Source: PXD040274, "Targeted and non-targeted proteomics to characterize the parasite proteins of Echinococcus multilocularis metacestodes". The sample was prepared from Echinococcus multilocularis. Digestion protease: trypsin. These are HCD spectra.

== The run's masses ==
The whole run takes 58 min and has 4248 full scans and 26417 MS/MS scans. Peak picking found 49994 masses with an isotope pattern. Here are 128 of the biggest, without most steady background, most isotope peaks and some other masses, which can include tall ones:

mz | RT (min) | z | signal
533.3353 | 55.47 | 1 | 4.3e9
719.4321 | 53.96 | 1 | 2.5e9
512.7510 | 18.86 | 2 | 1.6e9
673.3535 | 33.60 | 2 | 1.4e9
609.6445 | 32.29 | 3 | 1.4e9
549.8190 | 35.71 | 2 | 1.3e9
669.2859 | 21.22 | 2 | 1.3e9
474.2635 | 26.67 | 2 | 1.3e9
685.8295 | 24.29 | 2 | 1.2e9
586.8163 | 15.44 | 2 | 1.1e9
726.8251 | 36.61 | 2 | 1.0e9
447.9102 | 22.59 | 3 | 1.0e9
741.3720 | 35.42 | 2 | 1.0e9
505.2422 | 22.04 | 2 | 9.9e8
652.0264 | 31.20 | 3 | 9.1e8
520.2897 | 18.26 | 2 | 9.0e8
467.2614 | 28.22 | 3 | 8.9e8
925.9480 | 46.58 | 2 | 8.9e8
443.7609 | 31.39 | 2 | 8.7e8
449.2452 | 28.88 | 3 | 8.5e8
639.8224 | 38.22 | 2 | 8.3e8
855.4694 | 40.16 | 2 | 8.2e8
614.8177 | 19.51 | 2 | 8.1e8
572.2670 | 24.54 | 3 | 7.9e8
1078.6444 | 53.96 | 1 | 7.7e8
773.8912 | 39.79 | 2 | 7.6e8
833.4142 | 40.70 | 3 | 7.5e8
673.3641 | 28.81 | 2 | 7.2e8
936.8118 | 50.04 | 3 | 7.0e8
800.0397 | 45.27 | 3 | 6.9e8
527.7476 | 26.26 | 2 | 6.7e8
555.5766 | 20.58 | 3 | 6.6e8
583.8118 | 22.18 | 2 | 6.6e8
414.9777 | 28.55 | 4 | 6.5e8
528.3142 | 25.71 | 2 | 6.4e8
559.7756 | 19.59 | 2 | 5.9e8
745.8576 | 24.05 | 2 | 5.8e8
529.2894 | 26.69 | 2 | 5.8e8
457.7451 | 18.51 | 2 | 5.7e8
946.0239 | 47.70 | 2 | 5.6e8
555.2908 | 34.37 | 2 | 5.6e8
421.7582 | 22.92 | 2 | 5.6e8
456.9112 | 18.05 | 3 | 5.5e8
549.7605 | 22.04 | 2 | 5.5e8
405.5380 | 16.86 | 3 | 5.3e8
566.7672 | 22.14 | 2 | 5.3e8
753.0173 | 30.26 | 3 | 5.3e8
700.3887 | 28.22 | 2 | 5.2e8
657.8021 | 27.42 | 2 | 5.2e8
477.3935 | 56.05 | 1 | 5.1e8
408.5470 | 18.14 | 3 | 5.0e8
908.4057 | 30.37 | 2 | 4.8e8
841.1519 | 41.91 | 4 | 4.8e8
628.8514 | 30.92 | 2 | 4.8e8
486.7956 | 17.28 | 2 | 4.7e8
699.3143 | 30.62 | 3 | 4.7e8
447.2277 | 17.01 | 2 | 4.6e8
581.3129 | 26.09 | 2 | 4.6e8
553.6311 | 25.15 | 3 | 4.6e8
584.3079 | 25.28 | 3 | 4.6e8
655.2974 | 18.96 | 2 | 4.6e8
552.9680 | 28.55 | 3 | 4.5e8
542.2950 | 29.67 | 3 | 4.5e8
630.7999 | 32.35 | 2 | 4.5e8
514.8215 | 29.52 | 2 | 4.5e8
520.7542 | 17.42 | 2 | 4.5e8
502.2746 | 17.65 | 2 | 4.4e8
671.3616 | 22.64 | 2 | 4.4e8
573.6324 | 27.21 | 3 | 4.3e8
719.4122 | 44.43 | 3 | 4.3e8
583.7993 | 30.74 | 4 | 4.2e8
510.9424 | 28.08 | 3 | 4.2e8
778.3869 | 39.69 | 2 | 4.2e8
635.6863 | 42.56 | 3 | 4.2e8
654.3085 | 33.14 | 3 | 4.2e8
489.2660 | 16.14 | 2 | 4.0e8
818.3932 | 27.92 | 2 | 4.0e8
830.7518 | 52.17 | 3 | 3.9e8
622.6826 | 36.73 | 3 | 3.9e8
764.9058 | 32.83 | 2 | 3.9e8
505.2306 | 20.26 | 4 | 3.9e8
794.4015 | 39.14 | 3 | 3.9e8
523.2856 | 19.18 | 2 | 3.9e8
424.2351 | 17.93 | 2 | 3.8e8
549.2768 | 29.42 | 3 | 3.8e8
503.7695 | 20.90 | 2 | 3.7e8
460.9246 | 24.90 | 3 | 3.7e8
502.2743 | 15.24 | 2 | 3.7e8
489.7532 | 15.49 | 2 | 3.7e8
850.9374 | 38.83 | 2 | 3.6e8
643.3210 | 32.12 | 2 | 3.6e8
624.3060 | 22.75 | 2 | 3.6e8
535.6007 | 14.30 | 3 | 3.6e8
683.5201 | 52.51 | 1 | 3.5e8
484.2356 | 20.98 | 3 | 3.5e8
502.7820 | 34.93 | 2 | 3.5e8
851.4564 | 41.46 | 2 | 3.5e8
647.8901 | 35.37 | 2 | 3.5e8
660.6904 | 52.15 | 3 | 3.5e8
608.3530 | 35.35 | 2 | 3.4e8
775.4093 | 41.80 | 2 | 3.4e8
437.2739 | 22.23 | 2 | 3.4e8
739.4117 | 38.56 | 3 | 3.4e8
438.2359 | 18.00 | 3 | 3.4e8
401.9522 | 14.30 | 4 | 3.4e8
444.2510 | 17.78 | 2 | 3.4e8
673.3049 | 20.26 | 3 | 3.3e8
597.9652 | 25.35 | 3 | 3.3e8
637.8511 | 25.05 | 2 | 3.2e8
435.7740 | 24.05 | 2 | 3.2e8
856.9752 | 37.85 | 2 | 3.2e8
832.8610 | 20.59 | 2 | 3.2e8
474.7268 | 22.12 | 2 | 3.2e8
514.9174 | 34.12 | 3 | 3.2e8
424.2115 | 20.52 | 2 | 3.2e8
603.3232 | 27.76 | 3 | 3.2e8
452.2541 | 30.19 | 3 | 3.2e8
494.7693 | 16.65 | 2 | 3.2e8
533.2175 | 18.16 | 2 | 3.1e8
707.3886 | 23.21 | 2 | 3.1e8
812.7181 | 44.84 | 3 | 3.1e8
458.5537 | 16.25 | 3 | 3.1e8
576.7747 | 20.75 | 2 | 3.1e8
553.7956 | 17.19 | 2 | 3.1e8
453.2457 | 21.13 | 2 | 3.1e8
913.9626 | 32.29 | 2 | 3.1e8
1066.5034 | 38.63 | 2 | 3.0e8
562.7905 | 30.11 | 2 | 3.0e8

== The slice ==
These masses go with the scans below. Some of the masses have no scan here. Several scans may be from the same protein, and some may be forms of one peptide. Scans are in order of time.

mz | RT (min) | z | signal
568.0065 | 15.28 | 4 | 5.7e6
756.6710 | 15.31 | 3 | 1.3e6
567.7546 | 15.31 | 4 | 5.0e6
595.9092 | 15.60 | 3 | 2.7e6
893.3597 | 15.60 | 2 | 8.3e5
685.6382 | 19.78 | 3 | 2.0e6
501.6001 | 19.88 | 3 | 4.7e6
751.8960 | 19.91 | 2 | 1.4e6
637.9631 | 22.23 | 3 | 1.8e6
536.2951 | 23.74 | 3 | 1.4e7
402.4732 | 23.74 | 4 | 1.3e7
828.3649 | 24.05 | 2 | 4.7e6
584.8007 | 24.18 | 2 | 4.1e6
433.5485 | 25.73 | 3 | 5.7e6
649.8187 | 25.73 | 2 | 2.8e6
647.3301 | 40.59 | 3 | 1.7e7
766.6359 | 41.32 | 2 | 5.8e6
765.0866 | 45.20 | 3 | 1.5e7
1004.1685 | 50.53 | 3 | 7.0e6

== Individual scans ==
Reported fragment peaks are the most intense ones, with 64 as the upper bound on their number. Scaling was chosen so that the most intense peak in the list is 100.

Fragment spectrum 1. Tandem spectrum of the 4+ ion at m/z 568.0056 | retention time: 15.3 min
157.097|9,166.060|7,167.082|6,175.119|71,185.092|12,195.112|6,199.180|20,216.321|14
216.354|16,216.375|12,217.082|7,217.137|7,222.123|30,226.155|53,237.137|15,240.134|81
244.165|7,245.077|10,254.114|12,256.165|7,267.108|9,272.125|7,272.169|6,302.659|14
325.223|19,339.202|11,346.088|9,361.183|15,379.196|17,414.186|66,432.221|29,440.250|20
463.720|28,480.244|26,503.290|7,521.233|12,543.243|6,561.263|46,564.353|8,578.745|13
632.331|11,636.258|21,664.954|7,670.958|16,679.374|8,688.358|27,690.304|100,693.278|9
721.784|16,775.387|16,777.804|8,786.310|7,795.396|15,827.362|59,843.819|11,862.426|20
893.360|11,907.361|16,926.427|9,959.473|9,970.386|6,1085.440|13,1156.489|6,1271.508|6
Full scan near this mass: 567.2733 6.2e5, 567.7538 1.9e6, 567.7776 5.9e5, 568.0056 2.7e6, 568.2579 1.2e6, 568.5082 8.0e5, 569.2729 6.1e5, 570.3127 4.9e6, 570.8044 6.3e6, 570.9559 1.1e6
Candidate: EKPKVDEGNDDDVHEEAADR selected as M+1, 0.99
What each peak is:
157.097|9 = ?,166.060|7 = ?,167.082|6 = ?,175.119|71 = y1,185.092|12 = ?,195.112|6 = ?,199.180|20 = ?,216.321|14 = ?
216.354|16 = ?,216.375|12 = ?,217.082|7 = int(DE-28),217.137|7 = ?,222.123|30 = ?,226.155|53 = int(KP),237.137|15 = ?,240.134|81 = b2-18
244.165|7 = ?,245.077|10 = int(DE),254.114|12 = ?,256.165|7 = ?,267.108|9 = int(HE),272.125|7 = y5-18(2+),272.169|6 = ?,302.659|14 = ?
325.223|19 = int(PKV),339.202|11 = ?,346.088|9 = int(DDD),361.183|15 = y3,379.196|17 = ?,414.186|66 = y7(2+),432.221|29 = y4,440.250|20 = int(PKVD)
463.720|28 = y8(2+),480.244|26 = ?,503.290|7 = ?,521.233|12 = y9(2+),543.243|6 = y5-18,561.263|46 = y5,564.353|8 = b5-18,578.745|13 = y10(2+)
632.331|11 = ?,636.258|21 = y11(2+),664.954|7 = ?,670.958|16 = y18(3+),679.374|8 = b6-18,688.358|27 = ?,690.304|100 = y6,693.278|9 = y12(2+)
721.784|16 = y13(2+),775.387|16 = ?,777.804|8 = y14-17(2+),786.310|7 = y14(2+),795.396|15 = ?,827.362|59 = y7,843.819|11 = y15(2+),862.426|20 = ?
893.360|11 = y16(2+),907.361|16 = ?,926.427|9 = y8,959.473|9 = ?,970.386|6 = ?,1085.440|13 = ?,1156.489|6 = y10,1271.508|6 = y11

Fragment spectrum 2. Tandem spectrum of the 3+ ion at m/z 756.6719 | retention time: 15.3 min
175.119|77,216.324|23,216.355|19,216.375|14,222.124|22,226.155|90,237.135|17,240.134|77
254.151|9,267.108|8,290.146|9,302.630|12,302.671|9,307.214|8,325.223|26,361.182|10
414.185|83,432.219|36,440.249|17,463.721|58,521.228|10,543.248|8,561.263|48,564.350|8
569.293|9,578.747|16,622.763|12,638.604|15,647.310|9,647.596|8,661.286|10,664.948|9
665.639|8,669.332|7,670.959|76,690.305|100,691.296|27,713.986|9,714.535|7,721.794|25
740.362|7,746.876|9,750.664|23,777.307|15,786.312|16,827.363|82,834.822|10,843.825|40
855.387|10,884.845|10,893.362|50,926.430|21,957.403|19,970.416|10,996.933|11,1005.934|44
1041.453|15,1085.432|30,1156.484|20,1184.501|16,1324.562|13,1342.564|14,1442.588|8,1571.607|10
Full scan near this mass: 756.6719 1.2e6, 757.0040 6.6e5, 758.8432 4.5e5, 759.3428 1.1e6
Candidate: EKPKVDEGNDDDVHEEAADR, 0.99
What each peak is:
175.119|77 = y1,216.324|23 = ?,216.355|19 = ?,216.375|14 = ?,222.124|22 = ?,226.155|90 = int(KP),237.135|17 = int(VH),240.134|77 = b2-18
254.151|9 = ?,267.108|8 = int(HE),290.146|9 = y2,302.630|12 = ?,302.671|9 = ?,307.214|8 = ?,325.223|26 = int(PKV),361.182|10 = y3
414.185|83 = y7(2+),432.219|36 = y4,440.249|17 = int(PKVD),463.721|58 = y8(2+),521.228|10 = y9(2+),543.248|8 = y5-18,561.263|48 = y5,564.350|8 = b5-18
569.293|9 = int(PKVDE),578.747|16 = y10(2+),622.763|12 = ?,638.604|15 = y17(3+),647.310|9 = ?,647.596|8 = ?,661.286|10 = ?,664.948|9 = ?
665.639|8 = ?,669.332|7 = ?,670.959|76 = y18(3+),690.305|100 = y6,691.296|27 = ?,713.986|9 = ?,714.535|7 = ?,721.794|25 = y13(2+)
740.362|7 = ?,746.876|9 = ?,750.664|23 = precursor-18(3+),777.307|15 = y14-18(2+),786.312|16 = y14(2+),827.363|82 = y7,834.822|10 = y15-18(2+),843.825|40 = y15(2+)
855.387|10 = ?,884.845|10 = y16-17(2+),893.362|50 = y16(2+),926.430|21 = y8,957.403|19 = y17(2+),970.416|10 = ?,996.933|11 = y18-18(2+),1005.934|44 = y18(2+)
1041.453|15 = y9,1085.432|30 = ?,1156.484|20 = y10,1184.501|16 = ?,1324.562|13 = b12-18,1342.564|14 = b12,1442.588|8 = y13,1571.607|10 = y14

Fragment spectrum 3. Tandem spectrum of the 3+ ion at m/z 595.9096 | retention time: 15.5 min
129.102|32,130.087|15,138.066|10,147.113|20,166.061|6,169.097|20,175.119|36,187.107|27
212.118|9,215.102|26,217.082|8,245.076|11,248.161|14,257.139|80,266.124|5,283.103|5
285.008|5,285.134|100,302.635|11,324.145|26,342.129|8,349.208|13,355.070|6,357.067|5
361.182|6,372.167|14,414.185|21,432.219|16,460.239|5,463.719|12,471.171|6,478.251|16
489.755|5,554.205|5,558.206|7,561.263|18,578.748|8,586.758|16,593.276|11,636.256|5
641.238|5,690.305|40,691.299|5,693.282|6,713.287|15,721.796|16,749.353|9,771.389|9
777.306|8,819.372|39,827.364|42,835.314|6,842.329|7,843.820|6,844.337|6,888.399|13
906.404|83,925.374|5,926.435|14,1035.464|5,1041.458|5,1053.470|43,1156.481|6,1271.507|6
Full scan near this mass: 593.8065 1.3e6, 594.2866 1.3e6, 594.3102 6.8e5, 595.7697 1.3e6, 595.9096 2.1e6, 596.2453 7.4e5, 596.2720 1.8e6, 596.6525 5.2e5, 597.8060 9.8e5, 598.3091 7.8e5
Against scan 2, this peptide measures about 482.29 Da lighter. The peaks in common include that scan's y7(2+), y8, y8(2+), y9, y10, y10(2+), y13(2+) and y15(2+).
Candidate: VDEGNDDDVHEEAADR, 0.99
What each peak is:
129.102|32 = ?,130.087|15 = ?,138.066|10 = ?,147.113|20 = ?,166.061|6 = ?,169.097|20 = ?,175.119|36 = y1,187.107|27 = a2
212.118|9 = ?,215.102|26 = b2,217.082|8 = ?,245.076|11 = ?,248.161|14 = ?,257.139|80 = ?,266.124|5 = ?,283.103|5 = ?
285.008|5 = ?,285.134|100 = ?,302.635|11 = ?,324.145|26 = ?,342.129|8 = ?,349.208|13 = ?,355.070|6 = ?,357.067|5 = ?
361.182|6 = y3,372.167|14 = ?,414.185|21 = y7(2+),432.219|16 = y4,460.239|5 = ?,463.719|12 = y8(2+),471.171|6 = ?,478.251|16 = ?
489.755|5 = ?,554.205|5 = ?,558.206|7 = ?,561.263|18 = y5,578.748|8 = y10(2+),586.758|16 = ?,593.276|11 = ?,636.256|5 = y11(2+)
641.238|5 = ?,690.305|40 = y6,691.299|5 = ?,693.282|6 = y12(2+),713.287|15 = ?,721.796|16 = y13(2+),749.353|9 = ?,771.389|9 = ?
777.306|8 = y14-18(2+),819.372|39 = ?,827.364|42 = y7,835.314|6 = y15-17(2+),842.329|7 = ?,843.820|6 = y15(2+),844.337|6 = ?,888.399|13 = ?
906.404|83 = ?,925.374|5 = ?,926.435|14 = y8,1035.464|5 = ?,1041.458|5 = y9,1053.470|43 = ?,1156.481|6 = y10,1271.507|6 = y11
Likely co-fragmented peptide: HFSPEDETTK/2 at m/z 595.77, with 147.113 -> y1, 248.161 -> y2, 285.134 -> b2, 349.208 -> y3, 372.167 -> b3, 478.251 -> y4, 593.276 -> y5, 713.287 -> b6, 819.372 -> y7, 842.329 -> b7, 906.404 -> y8, 1053.470 -> y9

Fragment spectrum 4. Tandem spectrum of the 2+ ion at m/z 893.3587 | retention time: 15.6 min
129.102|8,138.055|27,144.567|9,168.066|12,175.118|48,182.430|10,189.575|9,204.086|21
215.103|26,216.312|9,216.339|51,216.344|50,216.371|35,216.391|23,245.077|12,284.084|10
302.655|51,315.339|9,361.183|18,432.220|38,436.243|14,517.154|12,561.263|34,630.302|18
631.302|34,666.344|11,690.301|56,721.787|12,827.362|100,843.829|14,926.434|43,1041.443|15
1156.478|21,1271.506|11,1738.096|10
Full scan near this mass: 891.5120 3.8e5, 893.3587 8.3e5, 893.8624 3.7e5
Same neutral mass as scan 3, in a different charge state and at about the same time. The peaks in common include scan 3's y6, y7, y8, y9, y10, y11, y13(2+) and y15(2+).
Candidate: VDEGNDDDVHEEAADR, 0.99
What each peak is:
129.102|8 = ?,138.055|27 = ?,144.567|9 = ?,168.066|12 = ?,175.118|48 = y1,182.430|10 = ?,189.575|9 = ?,204.086|21 = ?
215.103|26 = b2,216.312|9 = ?,216.339|51 = ?,216.344|50 = ?,216.371|35 = ?,216.391|23 = ?,245.077|12 = int(DE),284.084|10 = ?
302.655|51 = ?,315.339|9 = ?,361.183|18 = y3,432.220|38 = y4,436.243|14 = ?,517.154|12 = ?,561.263|34 = y5,630.302|18 = ?
631.302|34 = ?,666.344|11 = ?,690.301|56 = y6,721.787|12 = y13(2+),827.362|100 = y7,843.829|14 = y15(2+),926.434|43 = y8,1041.443|15 = y9
1156.478|21 = y10,1271.506|11 = y11,1738.096|10 = ?

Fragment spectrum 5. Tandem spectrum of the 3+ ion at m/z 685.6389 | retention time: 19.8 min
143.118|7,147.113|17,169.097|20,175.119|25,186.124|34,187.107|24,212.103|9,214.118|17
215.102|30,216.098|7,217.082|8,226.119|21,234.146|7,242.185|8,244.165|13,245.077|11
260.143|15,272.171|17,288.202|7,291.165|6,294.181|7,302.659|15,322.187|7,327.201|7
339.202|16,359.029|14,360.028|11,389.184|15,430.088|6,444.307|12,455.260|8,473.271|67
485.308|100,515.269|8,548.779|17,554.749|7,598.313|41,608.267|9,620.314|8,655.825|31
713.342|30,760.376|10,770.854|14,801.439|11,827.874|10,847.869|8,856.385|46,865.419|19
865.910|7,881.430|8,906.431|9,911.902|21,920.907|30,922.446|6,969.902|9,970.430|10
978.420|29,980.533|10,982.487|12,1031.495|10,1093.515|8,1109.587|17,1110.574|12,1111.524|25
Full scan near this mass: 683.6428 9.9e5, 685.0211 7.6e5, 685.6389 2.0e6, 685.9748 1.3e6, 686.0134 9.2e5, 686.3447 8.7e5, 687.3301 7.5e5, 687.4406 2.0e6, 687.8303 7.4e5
Compared with scan 3, the neutral mass is about 269.19 Da heavier. Shared peaks include scan 3's b2 and y1. Shifted by that mass, divided by the ion's charge: that scan's y7(2+) to 548.779 (y9(2+) here), y8(2+) to 598.313 (y10(2+) here), y10(2+) to 713.342 (y12(2+) here), y11(2+) to 770.854 (y13(2+) here), y12(2+) to 827.874 (y14(2+) here).
Candidate: VDEGNDDDVHEEAADRLR, 0.99
What each peak is:
143.118|7 = ?,147.113|17 = ?,169.097|20 = ?,175.119|25 = y1,186.124|34 = ?,187.107|24 = a2,212.103|9 = ?,214.118|17 = ?
215.102|30 = b2,216.098|7 = ?,217.082|8 = ?,226.119|21 = ?,234.146|7 = ?,242.185|8 = ?,244.165|13 = ?,245.077|11 = ?
260.143|15 = ?,272.171|17 = ?,288.202|7 = y2,291.165|6 = ?,294.181|7 = ?,302.659|15 = ?,322.187|7 = ?,327.201|7 = ?
339.202|16 = ?,359.029|14 = ?,360.028|11 = ?,389.184|15 = ?,430.088|6 = ?,444.307|12 = y3,455.260|8 = ?,473.271|67 = ?
485.308|100 = ?,515.269|8 = ?,548.779|17 = y9(2+),554.749|7 = ?,598.313|41 = y10(2+),608.267|9 = ?,620.314|8 = ?,655.825|31 = y11(2+)
713.342|30 = y12(2+),760.376|10 = ?,770.854|14 = y13(2+),801.439|11 = ?,827.874|10 = y14(2+),847.869|8 = y15-17(2+),856.385|46 = y15(2+),865.419|19 = ?
865.910|7 = ?,881.430|8 = ?,906.431|9 = ?,911.902|21 = y16-18(2+),920.907|30 = y16(2+),922.446|6 = ?,969.902|9 = y17-17(2+),970.430|10 = ?
978.420|29 = y17(2+),980.533|10 = ?,982.487|12 = ?,1031.495|10 = ?,1093.515|8 = ?,1109.587|17 = ?,1110.574|12 = ?,1111.524|25 = ?
Likely co-fragmented peptide: MKETAENYLGSK/2 at m/z 685.83, with 147.113 -> y1, 234.146 -> y2, 260.143 -> b2, 291.165 -> y3, 389.184 -> b3, 982.487 -> y9, 1111.524 -> y10

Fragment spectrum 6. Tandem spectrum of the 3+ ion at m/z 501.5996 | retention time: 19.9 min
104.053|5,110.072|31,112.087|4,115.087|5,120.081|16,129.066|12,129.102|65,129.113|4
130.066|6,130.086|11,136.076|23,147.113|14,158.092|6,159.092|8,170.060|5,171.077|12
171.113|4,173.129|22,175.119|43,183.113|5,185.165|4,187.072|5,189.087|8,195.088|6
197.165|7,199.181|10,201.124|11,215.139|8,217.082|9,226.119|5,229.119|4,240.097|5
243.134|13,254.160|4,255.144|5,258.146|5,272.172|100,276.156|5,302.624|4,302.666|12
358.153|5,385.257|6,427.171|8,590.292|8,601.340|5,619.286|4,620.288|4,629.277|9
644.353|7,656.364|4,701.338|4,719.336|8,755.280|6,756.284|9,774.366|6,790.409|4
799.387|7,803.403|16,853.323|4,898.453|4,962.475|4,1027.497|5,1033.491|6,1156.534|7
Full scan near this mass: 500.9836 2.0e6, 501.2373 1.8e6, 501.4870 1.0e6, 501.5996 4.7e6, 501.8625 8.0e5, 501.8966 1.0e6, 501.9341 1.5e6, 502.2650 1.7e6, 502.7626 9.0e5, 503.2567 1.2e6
Candidate: KLEVADKEWQEK, 0.90
What each peak is:
104.053|5 = ?,110.072|31 = ?,112.087|4 = ?,115.087|5 = ?,120.081|16 = ?,129.066|12 = ?,129.102|65 = y1-18,129.113|4 = ?
130.066|6 = y2-17(2+),130.086|11 = y1-17,136.076|23 = ?,147.113|14 = y1,158.092|6 = ?,159.092|8 = imm. W,170.060|5 = ?,171.077|12 = ?
171.113|4 = ?,173.129|22 = ?,175.119|43 = ?,183.113|5 = ?,185.165|4 = ?,187.072|5 = ?,189.087|8 = ?,195.088|6 = ?
197.165|7 = ?,199.181|10 = ?,201.124|11 = ?,215.139|8 = ?,217.082|9 = ?,226.119|5 = ?,229.119|4 = ?,240.097|5 = ?
243.134|13 = ?,254.160|4 = ?,255.144|5 = ?,258.146|5 = y2-18,272.172|100 = ?,276.156|5 = y2,302.624|4 = ?,302.666|12 = ?
358.153|5 = ?,385.257|6 = ?,427.171|8 = ?,590.292|8 = y4,601.340|5 = ?,619.286|4 = ?,620.288|4 = ?,629.277|9 = ?
644.353|7 = ?,656.364|4 = b6,701.338|4 = ?,719.336|8 = y5,755.280|6 = ?,756.284|9 = ?,774.366|6 = ?,790.409|4 = ?
799.387|7 = ?,803.403|16 = ?,853.323|4 = ?,898.453|4 = ?,962.475|4 = ?,1027.497|5 = ?,1033.491|6 = y8,1156.534|7 = ?

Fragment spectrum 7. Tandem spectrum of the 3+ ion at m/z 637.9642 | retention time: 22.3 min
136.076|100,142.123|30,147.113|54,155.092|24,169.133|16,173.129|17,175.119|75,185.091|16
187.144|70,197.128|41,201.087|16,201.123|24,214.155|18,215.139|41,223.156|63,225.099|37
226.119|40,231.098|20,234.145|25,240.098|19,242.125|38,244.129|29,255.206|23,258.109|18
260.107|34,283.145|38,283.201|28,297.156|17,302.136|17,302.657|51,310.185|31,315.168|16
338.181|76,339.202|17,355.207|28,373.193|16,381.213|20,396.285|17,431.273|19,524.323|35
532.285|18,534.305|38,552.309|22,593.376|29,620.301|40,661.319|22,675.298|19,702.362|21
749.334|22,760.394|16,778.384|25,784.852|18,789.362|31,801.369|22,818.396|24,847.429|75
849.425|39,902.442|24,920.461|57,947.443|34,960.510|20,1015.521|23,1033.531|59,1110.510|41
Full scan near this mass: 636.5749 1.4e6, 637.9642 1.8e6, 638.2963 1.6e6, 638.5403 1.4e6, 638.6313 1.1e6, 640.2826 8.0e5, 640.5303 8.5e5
Candidate: LTEAMQQYEEEERQK, 0.99
What each peak is:
136.076|100 = imm. Y,142.123|30 = ?,147.113|54 = y1,155.092|24 = ?,169.133|16 = ?,173.129|17 = ?,175.119|75 = ?,185.091|16 = ?
187.144|70 = a2,197.128|41 = b2-18,201.087|16 = ?,201.123|24 = ?,214.155|18 = ?,215.139|41 = b2,223.156|63 = ?,225.099|37 = ?
226.119|40 = ?,231.098|20 = ?,234.145|25 = ?,240.098|19 = ?,242.125|38 = ?,244.129|29 = ?,255.206|23 = ?,258.109|18 = ?
260.107|34 = ?,283.145|38 = ?,283.201|28 = ?,297.156|17 = ?,302.136|17 = int(TEA),302.657|51 = ?,310.185|31 = ?,315.168|16 = ?
338.181|76 = ?,339.202|17 = ?,355.207|28 = ?,373.193|16 = ?,381.213|20 = ?,396.285|17 = ?,431.273|19 = y3,524.323|35 = ?
532.285|18 = ?,534.305|38 = ?,552.309|22 = ?,593.376|29 = ?,620.301|40 = ?,661.319|22 = ?,675.298|19 = y10-17(2+),702.362|21 = ?
749.334|22 = y11(2+),760.394|16 = ?,778.384|25 = ?,784.852|18 = y12(2+),789.362|31 = ?,801.369|22 = y6-17,818.396|24 = y6,847.429|75 = ?
849.425|39 = ?,902.442|24 = ?,920.461|57 = ?,947.443|34 = y7,960.510|20 = ?,1015.521|23 = ?,1033.531|59 = ?,1110.510|41 = y8

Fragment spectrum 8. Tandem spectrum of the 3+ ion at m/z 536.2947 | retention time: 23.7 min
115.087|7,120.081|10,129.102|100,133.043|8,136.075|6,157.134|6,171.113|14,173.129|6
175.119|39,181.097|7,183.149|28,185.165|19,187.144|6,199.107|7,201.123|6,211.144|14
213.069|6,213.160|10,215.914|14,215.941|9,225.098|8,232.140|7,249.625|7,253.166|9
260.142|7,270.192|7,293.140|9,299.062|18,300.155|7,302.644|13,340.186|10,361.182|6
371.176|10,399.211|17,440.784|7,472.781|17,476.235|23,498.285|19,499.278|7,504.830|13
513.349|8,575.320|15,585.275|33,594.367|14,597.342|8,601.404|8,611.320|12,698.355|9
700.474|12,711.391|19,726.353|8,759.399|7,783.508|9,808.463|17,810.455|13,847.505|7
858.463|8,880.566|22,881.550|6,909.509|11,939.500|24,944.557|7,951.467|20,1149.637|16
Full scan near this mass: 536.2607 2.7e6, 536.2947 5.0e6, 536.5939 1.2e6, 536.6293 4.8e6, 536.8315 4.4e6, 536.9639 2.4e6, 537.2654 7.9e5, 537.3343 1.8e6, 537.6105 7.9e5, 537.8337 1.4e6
Candidate: LRPLNVDTISHEGR, 0.99
What each peak is:
115.087|7 = ?,120.081|10 = ?,129.102|100 = ?,133.043|8 = ?,136.075|6 = ?,157.134|6 = ?,171.113|14 = ?,173.129|6 = ?
175.119|39 = y1,181.097|7 = y3(2+),183.149|28 = ?,185.165|19 = ?,187.144|6 = ?,199.107|7 = ?,201.123|6 = ?,211.144|14 = ?
213.069|6 = ?,213.160|10 = ?,215.914|14 = ?,215.941|9 = ?,225.098|8 = ?,232.140|7 = y2,249.625|7 = y4(2+),253.166|9 = b2-17
260.142|7 = ?,270.192|7 = b2,293.140|9 = y5(2+),299.062|18 = ?,300.155|7 = ?,302.644|13 = ?,340.186|10 = ?,361.182|6 = y3
371.176|10 = ?,399.211|17 = ?,440.784|7 = ?,472.781|17 = ?,476.235|23 = ?,498.285|19 = ?,499.278|7 = ?,504.830|13 = ?
513.349|8 = ?,575.320|15 = ?,585.275|33 = y5,594.367|14 = b5,597.342|8 = ?,601.404|8 = ?,611.320|12 = ?,698.355|9 = y6
700.474|12 = ?,711.391|19 = ?,726.353|8 = ?,759.399|7 = ?,783.508|9 = ?,808.463|17 = b7,810.455|13 = ?,847.505|7 = ?
858.463|8 = ?,880.566|22 = ?,881.550|6 = ?,909.509|11 = b8,939.500|24 = ?,944.557|7 = ?,951.467|20 = ?,1149.637|16 = ?

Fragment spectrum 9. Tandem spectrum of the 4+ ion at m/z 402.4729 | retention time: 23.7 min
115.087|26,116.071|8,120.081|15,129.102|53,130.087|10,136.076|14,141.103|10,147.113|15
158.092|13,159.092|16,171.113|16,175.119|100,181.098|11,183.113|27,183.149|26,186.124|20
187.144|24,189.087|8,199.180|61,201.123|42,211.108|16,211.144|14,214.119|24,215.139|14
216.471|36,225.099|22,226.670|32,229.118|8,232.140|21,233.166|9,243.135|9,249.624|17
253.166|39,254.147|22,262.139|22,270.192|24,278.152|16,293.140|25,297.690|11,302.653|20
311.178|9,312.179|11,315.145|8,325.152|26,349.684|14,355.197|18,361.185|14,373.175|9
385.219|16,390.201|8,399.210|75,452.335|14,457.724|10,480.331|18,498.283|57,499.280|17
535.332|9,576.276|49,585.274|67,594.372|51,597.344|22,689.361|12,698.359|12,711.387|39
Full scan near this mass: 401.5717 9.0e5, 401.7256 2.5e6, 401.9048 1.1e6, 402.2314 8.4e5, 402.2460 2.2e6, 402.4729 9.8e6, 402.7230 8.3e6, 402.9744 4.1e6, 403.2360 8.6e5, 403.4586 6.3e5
Same neutral mass as scan 8, in a different charge state and at about the same time. Recurring here: scan 8's y1, y2, y3, y3(2+), y4(2+), y5, y5(2+) and y6.
Candidate: LRPLNVDTISHEGR, 0.99
What each peak is:
115.087|26 = ?,116.071|8 = ?,120.081|15 = ?,129.102|53 = ?,130.087|10 = ?,136.076|14 = ?,141.103|10 = ?,147.113|15 = ?
158.092|13 = y1-17,159.092|16 = ?,171.113|16 = ?,175.119|100 = y1,181.098|11 = y3(2+),183.113|27 = ?,183.149|26 = ?,186.124|20 = ?
187.144|24 = ?,189.087|8 = ?,199.180|61 = ?,201.123|42 = ?,211.108|16 = ?,211.144|14 = ?,214.119|24 = ?,215.139|14 = ?
216.471|36 = ?,225.099|22 = ?,226.670|32 = ?,229.118|8 = ?,232.140|21 = y2,233.166|9 = ?,243.135|9 = ?,249.624|17 = y4(2+)
253.166|39 = b2-17,254.147|22 = ?,262.139|22 = ?,270.192|24 = b2,278.152|16 = ?,293.140|25 = y5(2+),297.690|11 = b5(2+),302.653|20 = ?
311.178|9 = ?,312.179|11 = ?,315.145|8 = ?,325.152|26 = ?,349.684|14 = y6(2+),355.197|18 = ?,361.185|14 = y3,373.175|9 = ?
385.219|16 = ?,390.201|8 = ?,399.210|75 = ?,452.335|14 = a4,457.724|10 = y8(2+),480.331|18 = b4,498.283|57 = ?,499.280|17 = ?
535.332|9 = ?,576.276|49 = ?,585.274|67 = y5,594.372|51 = b5,597.344|22 = ?,689.361|12 = ?,698.359|12 = y6,711.387|39 = ?

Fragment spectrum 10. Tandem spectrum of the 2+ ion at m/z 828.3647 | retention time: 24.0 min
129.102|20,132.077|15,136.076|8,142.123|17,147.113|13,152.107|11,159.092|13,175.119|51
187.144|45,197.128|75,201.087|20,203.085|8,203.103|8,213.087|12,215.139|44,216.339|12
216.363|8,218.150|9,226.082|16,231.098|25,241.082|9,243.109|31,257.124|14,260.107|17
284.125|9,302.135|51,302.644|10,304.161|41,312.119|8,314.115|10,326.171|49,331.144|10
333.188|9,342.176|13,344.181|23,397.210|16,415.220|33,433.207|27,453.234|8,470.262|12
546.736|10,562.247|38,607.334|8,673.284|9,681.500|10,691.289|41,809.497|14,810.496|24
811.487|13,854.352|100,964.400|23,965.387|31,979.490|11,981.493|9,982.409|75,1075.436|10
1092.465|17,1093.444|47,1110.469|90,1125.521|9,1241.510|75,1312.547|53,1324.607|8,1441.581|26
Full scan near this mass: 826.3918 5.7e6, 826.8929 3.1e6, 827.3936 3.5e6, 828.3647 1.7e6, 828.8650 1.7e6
Against scan 7, this peptide measures about 256.16 Da lighter. The peaks in common include that scan's b2. Moved by the same mass: that scan's y3 to 175.119 (y1 here), y6 to 562.247 (y4 here), y7 to 691.289 (y5 here), y8 to 854.352 (y6 here).
Candidate: LTEAMQQYEEEER, 0.99
What each peak is:
129.102|20 = ?,132.077|15 = ?,136.076|8 = imm. Y,142.123|17 = ?,147.113|13 = ?,152.107|11 = ?,159.092|13 = ?,175.119|51 = y1
187.144|45 = a2,197.128|75 = b2-18,201.087|20 = int(EA),203.085|8 = int(AM),203.103|8 = int(TE-28),213.087|12 = int(TE-18),215.139|44 = b2,216.339|12 = ?
216.363|8 = ?,218.150|9 = ?,226.082|16 = ?,231.098|25 = int(TE),241.082|9 = ?,243.109|31 = ?,257.124|14 = int(QQ),260.107|17 = int(MQ)
284.125|9 = int(TEA-18),302.135|51 = int(TEA),302.644|10 = ?,304.161|41 = y2,312.119|8 = ?,314.115|10 = ?,326.171|49 = b3-18,331.144|10 = int(AMQ)
333.188|9 = ?,342.176|13 = ?,344.181|23 = b3,397.210|16 = b4-18,415.220|33 = b4,433.207|27 = y3,453.234|8 = ?,470.262|12 = ?
546.736|10 = y8-18(2+),562.247|38 = y4,607.334|8 = ?,673.284|9 = y5-18,681.500|10 = ?,691.289|41 = y5,809.497|14 = ?,810.496|24 = ?
811.487|13 = ?,854.352|100 = y6,964.400|23 = y7-18,965.387|31 = y7-17,979.490|11 = ?,981.493|9 = ?,982.409|75 = y7,1075.436|10 = ?
1092.465|17 = y8-18,1093.444|47 = y8-17,1110.469|90 = y8,1125.521|9 = ?,1241.510|75 = y9,1312.547|53 = y10,1324.607|8 = ?,1441.581|26 = y11

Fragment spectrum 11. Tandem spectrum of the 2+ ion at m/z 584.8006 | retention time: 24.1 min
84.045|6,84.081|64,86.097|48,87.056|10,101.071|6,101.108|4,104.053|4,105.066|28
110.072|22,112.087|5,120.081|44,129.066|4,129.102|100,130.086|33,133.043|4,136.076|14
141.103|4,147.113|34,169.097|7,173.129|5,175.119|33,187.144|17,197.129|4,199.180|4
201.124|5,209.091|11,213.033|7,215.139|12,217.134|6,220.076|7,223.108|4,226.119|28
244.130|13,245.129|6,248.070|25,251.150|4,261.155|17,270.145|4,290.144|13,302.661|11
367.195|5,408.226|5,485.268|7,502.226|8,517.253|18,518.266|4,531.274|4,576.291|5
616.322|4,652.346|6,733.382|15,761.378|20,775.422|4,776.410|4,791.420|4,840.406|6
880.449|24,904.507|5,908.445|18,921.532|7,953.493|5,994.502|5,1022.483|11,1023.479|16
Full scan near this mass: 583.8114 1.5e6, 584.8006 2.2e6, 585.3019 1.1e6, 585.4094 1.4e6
Candidate: SC(cam)IRPFFNK, 0.99
What each peak is:
84.045|6 = ?,84.081|64 = imm. K-17,86.097|48 = imm. L/I,87.056|10 = imm. N,101.071|6 = ?,101.108|4 = imm. K,104.053|4 = ?,105.066|28 = ?
110.072|22 = ?,112.087|5 = imm. R-17,120.081|44 = imm. F,129.066|4 = ?,129.102|100 = y1-18,130.086|33 = y1-17,133.043|4 = imm. C(cam),136.076|14 = ?
141.103|4 = ?,147.113|34 = y1,169.097|7 = ?,173.129|5 = ?,175.119|33 = ?,187.144|17 = ?,197.129|4 = ?,199.180|4 = ?
201.124|5 = ?,209.091|11 = ?,213.033|7 = ?,215.139|12 = ?,217.134|6 = ?,220.076|7 = a2,223.108|4 = ?,226.119|28 = ?
244.130|13 = y2-17,245.129|6 = ?,248.070|25 = b2,251.150|4 = ?,261.155|17 = y2,270.145|4 = ?,290.144|13 = ?,302.661|11 = ?
367.195|5 = ?,408.226|5 = y3,485.268|7 = ?,502.226|8 = ?,517.253|18 = b4,518.266|4 = ?,531.274|4 = ?,576.291|5 = precursor-17(2+)
616.322|4 = ?,652.346|6 = y5,733.382|15 = a6,761.378|20 = b6,775.422|4 = ?,776.410|4 = ?,791.420|4 = y6-17,840.406|6 = ?
880.449|24 = a7,904.507|5 = y7-17,908.445|18 = b7,921.532|7 = y7,953.493|5 = ?,994.502|5 = ?,1022.483|11 = b8,1023.479|16 = ?

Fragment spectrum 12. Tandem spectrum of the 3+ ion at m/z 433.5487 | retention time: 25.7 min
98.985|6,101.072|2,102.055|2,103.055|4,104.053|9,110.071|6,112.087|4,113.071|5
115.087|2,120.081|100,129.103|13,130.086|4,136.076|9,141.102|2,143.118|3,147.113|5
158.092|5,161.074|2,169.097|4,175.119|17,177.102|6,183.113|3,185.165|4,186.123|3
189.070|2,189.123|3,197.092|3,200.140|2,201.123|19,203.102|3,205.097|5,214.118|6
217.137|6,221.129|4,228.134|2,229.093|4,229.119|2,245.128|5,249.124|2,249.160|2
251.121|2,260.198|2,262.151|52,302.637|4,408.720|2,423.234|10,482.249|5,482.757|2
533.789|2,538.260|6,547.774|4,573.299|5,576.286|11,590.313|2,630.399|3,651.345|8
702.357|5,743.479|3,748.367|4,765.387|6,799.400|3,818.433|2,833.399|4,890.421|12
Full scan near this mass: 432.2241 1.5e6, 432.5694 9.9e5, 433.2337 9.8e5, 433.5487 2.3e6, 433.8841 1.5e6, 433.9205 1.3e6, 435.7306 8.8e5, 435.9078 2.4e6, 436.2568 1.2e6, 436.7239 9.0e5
Candidate: FGMFSRPVDSR, 0.99
What each peak is:
98.985|6 = ?,101.072|2 = ?,102.055|2 = ?,103.055|4 = ?,104.053|9 = imm. M,110.071|6 = ?,112.087|4 = imm. R-17,113.071|5 = ?
115.087|2 = ?,120.081|100 = imm. F,129.103|13 = ?,130.086|4 = ?,136.076|9 = ?,141.102|2 = ?,143.118|3 = ?,147.113|5 = ?
158.092|5 = y1-17,161.074|2 = int(GM-28),169.097|4 = ?,175.119|17 = y1,177.102|6 = a2,183.113|3 = ?,185.165|4 = ?,186.123|3 = ?
189.070|2 = int(GM),189.123|3 = ?,197.092|3 = ?,200.140|2 = ?,201.123|19 = ?,203.102|3 = ?,205.097|5 = b2,214.118|6 = ?
217.137|6 = ?,221.129|4 = ?,228.134|2 = ?,229.093|4 = ?,229.119|2 = ?,245.128|5 = y2-17,249.124|2 = ?,249.160|2 = ?
251.121|2 = ?,260.198|2 = ?,262.151|52 = y2,302.637|4 = ?,408.720|2 = y7(2+),423.234|10 = ?,482.249|5 = y8(2+),482.757|2 = ?
533.789|2 = ?,538.260|6 = ?,547.774|4 = y9(2+),573.299|5 = y5,576.286|11 = y10(2+),590.313|2 = ?,630.399|3 = ?,651.345|8 = ?
702.357|5 = ?,743.479|3 = ?,748.367|4 = ?,765.387|6 = ?,799.400|3 = y7-17,818.433|2 = ?,833.399|4 = ?,890.421|12 = ?

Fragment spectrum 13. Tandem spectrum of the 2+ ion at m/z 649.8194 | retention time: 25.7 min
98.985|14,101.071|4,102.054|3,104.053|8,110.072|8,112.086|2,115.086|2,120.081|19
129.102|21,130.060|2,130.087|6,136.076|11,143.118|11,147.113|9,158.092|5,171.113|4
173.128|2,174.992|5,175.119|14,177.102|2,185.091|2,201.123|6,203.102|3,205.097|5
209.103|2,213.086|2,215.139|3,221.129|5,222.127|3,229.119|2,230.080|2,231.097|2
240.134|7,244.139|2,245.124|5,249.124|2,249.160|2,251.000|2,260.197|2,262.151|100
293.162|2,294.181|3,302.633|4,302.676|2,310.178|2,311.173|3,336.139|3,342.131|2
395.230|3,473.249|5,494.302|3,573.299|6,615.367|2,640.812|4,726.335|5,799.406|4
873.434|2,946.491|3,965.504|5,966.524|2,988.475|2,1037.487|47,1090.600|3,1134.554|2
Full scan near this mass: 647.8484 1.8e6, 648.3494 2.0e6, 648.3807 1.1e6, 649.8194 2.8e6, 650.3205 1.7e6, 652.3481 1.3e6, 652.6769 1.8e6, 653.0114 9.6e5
Same neutral mass as scan 12, at another charge and at about the same time. The peaks in common include scan 12's b2, y1, y2 and y5.
Candidate: FGMFSRPVDSR, 0.98
What each peak is:
98.985|14 = ?,101.071|4 = ?,102.054|3 = ?,104.053|8 = imm. M,110.072|8 = ?,112.086|2 = imm. R-17,115.086|2 = ?,120.081|19 = imm. F
129.102|21 = ?,130.060|2 = ?,130.087|6 = ?,136.076|11 = ?,143.118|11 = ?,147.113|9 = ?,158.092|5 = y1-17,171.113|4 = ?
173.128|2 = ?,174.992|5 = ?,175.119|14 = y1,177.102|2 = a2,185.091|2 = ?,201.123|6 = ?,203.102|3 = ?,205.097|5 = b2
209.103|2 = ?,213.086|2 = ?,215.139|3 = ?,221.129|5 = ?,222.127|3 = ?,229.119|2 = ?,230.080|2 = ?,231.097|2 = ?
240.134|7 = ?,244.139|2 = y2-18,245.124|5 = y2-17,249.124|2 = ?,249.160|2 = ?,251.000|2 = ?,260.197|2 = ?,262.151|100 = y2
293.162|2 = ?,294.181|3 = ?,302.633|4 = ?,302.676|2 = ?,310.178|2 = ?,311.173|3 = ?,336.139|3 = b3,342.131|2 = ?
395.230|3 = ?,473.249|5 = y8-18(2+),494.302|3 = ?,573.299|6 = y5,615.367|2 = ?,640.812|4 = precursor-18(2+),726.335|5 = b6,799.406|4 = y7-17
873.434|2 = ?,946.491|3 = ?,965.504|5 = ?,966.524|2 = ?,988.475|2 = ?,1037.487|47 = b9,1090.600|3 = ?,1134.554|2 = ?

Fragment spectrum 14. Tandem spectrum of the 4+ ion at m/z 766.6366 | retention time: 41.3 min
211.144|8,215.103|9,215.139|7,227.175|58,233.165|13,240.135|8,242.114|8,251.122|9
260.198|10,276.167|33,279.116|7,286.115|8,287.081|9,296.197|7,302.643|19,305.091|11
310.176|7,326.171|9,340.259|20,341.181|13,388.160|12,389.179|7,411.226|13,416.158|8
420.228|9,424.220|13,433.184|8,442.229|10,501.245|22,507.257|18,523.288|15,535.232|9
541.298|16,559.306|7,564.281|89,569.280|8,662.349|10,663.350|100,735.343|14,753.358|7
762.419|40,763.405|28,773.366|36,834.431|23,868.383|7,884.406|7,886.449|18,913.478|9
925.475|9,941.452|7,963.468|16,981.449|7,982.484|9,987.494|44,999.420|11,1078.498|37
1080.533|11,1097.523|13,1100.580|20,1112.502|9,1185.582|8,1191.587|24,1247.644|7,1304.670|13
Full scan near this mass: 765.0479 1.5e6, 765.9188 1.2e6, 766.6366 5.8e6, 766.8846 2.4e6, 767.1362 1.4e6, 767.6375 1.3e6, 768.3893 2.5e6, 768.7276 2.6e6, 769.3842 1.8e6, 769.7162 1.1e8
Candidate: not identified
Seems to contain ions of: GGGNFLTIGFC(cam)VYK/2 at m/z 766.88, with 286.115 -> b4, 310.176 -> y2, 433.184 -> b5, 773.366 -> y6, 886.449 -> y7, 987.494 -> y8, 1100.580 -> y9, 1247.644 -> y10

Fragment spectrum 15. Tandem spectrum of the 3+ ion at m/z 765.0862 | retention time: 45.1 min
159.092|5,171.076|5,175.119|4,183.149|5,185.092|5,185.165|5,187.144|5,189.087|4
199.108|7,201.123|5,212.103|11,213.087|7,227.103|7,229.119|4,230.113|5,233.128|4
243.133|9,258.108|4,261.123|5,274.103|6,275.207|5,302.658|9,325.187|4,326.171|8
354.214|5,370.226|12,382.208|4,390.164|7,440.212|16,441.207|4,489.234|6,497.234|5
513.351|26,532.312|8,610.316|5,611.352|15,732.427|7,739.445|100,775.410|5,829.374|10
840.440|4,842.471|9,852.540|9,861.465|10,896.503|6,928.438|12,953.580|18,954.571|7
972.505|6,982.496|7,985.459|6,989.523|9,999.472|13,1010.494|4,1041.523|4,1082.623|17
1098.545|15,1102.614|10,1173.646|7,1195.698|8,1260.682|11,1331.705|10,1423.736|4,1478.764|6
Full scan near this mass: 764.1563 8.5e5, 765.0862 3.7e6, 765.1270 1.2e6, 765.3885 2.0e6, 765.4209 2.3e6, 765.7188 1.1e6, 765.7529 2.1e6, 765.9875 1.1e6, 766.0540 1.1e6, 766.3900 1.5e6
Candidate: LGPGGLDPYEVIETLPEPLRK, 0.99
What each peak is:
159.092|5 = ?,171.076|5 = ?,175.119|4 = ?,183.149|5 = ?,185.092|5 = int(DP-28),185.165|5 = ?,187.144|5 = ?,189.087|4 = ?
199.108|7 = int(PE-28),201.123|5 = int(LD-28),212.103|11 = int(GPG),213.087|7 = int(DP),227.103|7 = int(PE),229.119|4 = int(LD),230.113|5 = ?,233.128|4 = int(PY-28)
243.133|9 = int(IE),258.108|4 = ?,261.123|5 = int(PY),274.103|6 = ?,275.207|5 = ?,302.658|9 = ?,325.187|4 = b4,326.171|8 = int(LDP)
354.214|5 = a5,370.226|12 = y6(2+),382.208|4 = b5,390.164|7 = int(PYE),440.212|16 = int(PGGLD),441.207|4 = ?,489.234|6 = int(LDPY),497.234|5 = ?
513.351|26 = y4,532.312|8 = ?,610.316|5 = b7,611.352|15 = ?,732.427|7 = ?,739.445|100 = y6,775.410|5 = ?,829.374|10 = ?
840.440|4 = ?,842.471|9 = y14(2+),852.540|9 = y7,861.465|10 = ?,896.503|6 = ?,928.438|12 = ?,953.580|18 = y8,954.571|7 = ?
972.505|6 = ?,982.496|7 = ?,985.459|6 = ?,989.523|9 = ?,999.472|13 = b10,1010.494|4 = ?,1041.523|4 = ?,1082.623|17 = y9
1098.545|15 = b11,1102.614|10 = ?,1173.646|7 = ?,1195.698|8 = y10,1260.682|11 = ?,1331.705|10 = ?,1423.736|4 = ?,1478.764|6 = ?

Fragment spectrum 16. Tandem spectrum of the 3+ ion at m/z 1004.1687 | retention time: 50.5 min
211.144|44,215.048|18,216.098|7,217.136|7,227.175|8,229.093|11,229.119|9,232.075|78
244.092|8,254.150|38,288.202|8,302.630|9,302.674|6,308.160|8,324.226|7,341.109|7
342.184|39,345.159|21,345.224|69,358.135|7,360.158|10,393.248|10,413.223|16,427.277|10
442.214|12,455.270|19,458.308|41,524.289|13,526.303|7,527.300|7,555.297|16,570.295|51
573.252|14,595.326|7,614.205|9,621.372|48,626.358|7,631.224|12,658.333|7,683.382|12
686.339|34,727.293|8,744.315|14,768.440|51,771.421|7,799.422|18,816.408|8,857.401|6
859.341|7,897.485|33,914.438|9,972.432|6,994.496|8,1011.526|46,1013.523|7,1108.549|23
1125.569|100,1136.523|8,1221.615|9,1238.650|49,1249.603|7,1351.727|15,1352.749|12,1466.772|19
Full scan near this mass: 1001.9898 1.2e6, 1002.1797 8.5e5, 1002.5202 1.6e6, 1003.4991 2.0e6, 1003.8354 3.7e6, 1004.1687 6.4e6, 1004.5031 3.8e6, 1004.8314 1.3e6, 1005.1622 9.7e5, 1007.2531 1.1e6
Candidate: no reliable match

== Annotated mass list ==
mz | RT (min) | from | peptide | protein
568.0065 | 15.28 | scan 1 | EKPKVDEGNDDDVHEEAADR selected as M+1 | Hsp90 chaperone protein kinase-targeting subunit (A0A068YH70)
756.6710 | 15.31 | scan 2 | EKPKVDEGNDDDVHEEAADR | Hsp90 chaperone protein kinase-targeting subunit (A0A068YH70)
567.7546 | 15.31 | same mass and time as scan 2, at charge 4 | EKPKVDEGNDDDVHEEAADR | Hsp90 chaperone protein kinase-targeting subunit (A0A068YH70)
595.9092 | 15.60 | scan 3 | VDEGNDDDVHEEAADR | Hsp90 chaperone protein kinase-targeting subunit (A0A068YH70)
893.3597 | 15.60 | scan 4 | VDEGNDDDVHEEAADR | Hsp90 chaperone protein kinase-targeting subunit (A0A068YH70)
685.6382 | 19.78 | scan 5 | VDEGNDDDVHEEAADRLR | Hsp90 chaperone protein kinase-targeting subunit (A0A068YH70)
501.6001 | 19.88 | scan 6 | KLEVADKEWQEK | Hsp90 chaperone protein kinase-targeting subunit (A0A068YH70)
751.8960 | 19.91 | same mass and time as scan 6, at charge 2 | KLEVADKEWQEK | Hsp90 chaperone protein kinase-targeting subunit (A0A068YH70)
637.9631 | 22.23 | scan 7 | LTEAMQQYEEEERQK | Hsp90 chaperone protein kinase-targeting subunit (A0A068YH70)
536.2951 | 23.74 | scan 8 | LRPLNVDTISHEGR | Hsp90 chaperone protein kinase-targeting subunit (A0A068YH70)
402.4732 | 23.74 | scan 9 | LRPLNVDTISHEGR | Hsp90 chaperone protein kinase-targeting subunit (A0A068YH70)
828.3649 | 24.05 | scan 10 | LTEAMQQYEEEER | Hsp90 chaperone protein kinase-targeting subunit (A0A068YH70)
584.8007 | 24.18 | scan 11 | SC(cam)IRPFFNK | Hsp90 chaperone protein kinase-targeting subunit (A0A068YH70)
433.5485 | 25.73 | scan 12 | FGMFSRPVDSR | Hsp90 chaperone protein kinase-targeting subunit (A0A068YH70)
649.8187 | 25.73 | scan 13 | FGMFSRPVDSR | Hsp90 chaperone protein kinase-targeting subunit (A0A068YH70)
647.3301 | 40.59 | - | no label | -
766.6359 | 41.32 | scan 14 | no label | -
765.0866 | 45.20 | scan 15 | LGPGGLDPYEVIETLPEPLRK | Hsp90 chaperone protein kinase-targeting subunit (A0A068YH70)
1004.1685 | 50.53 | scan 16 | no label | -

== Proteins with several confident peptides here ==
- Scans 1, 2, 3, 4, 5, 6, 7, 8, 9, 10, 11, 12, 13 and 15: 10 peptides of Hsp90 chaperone protein kinase-targeting subunit (EmuJ_000920400, A0A068YH70). These scans cover residues 87-98, 108-121, 133-154, 167-177, 237-245, 276-290 and 292-312 of its 398 residues.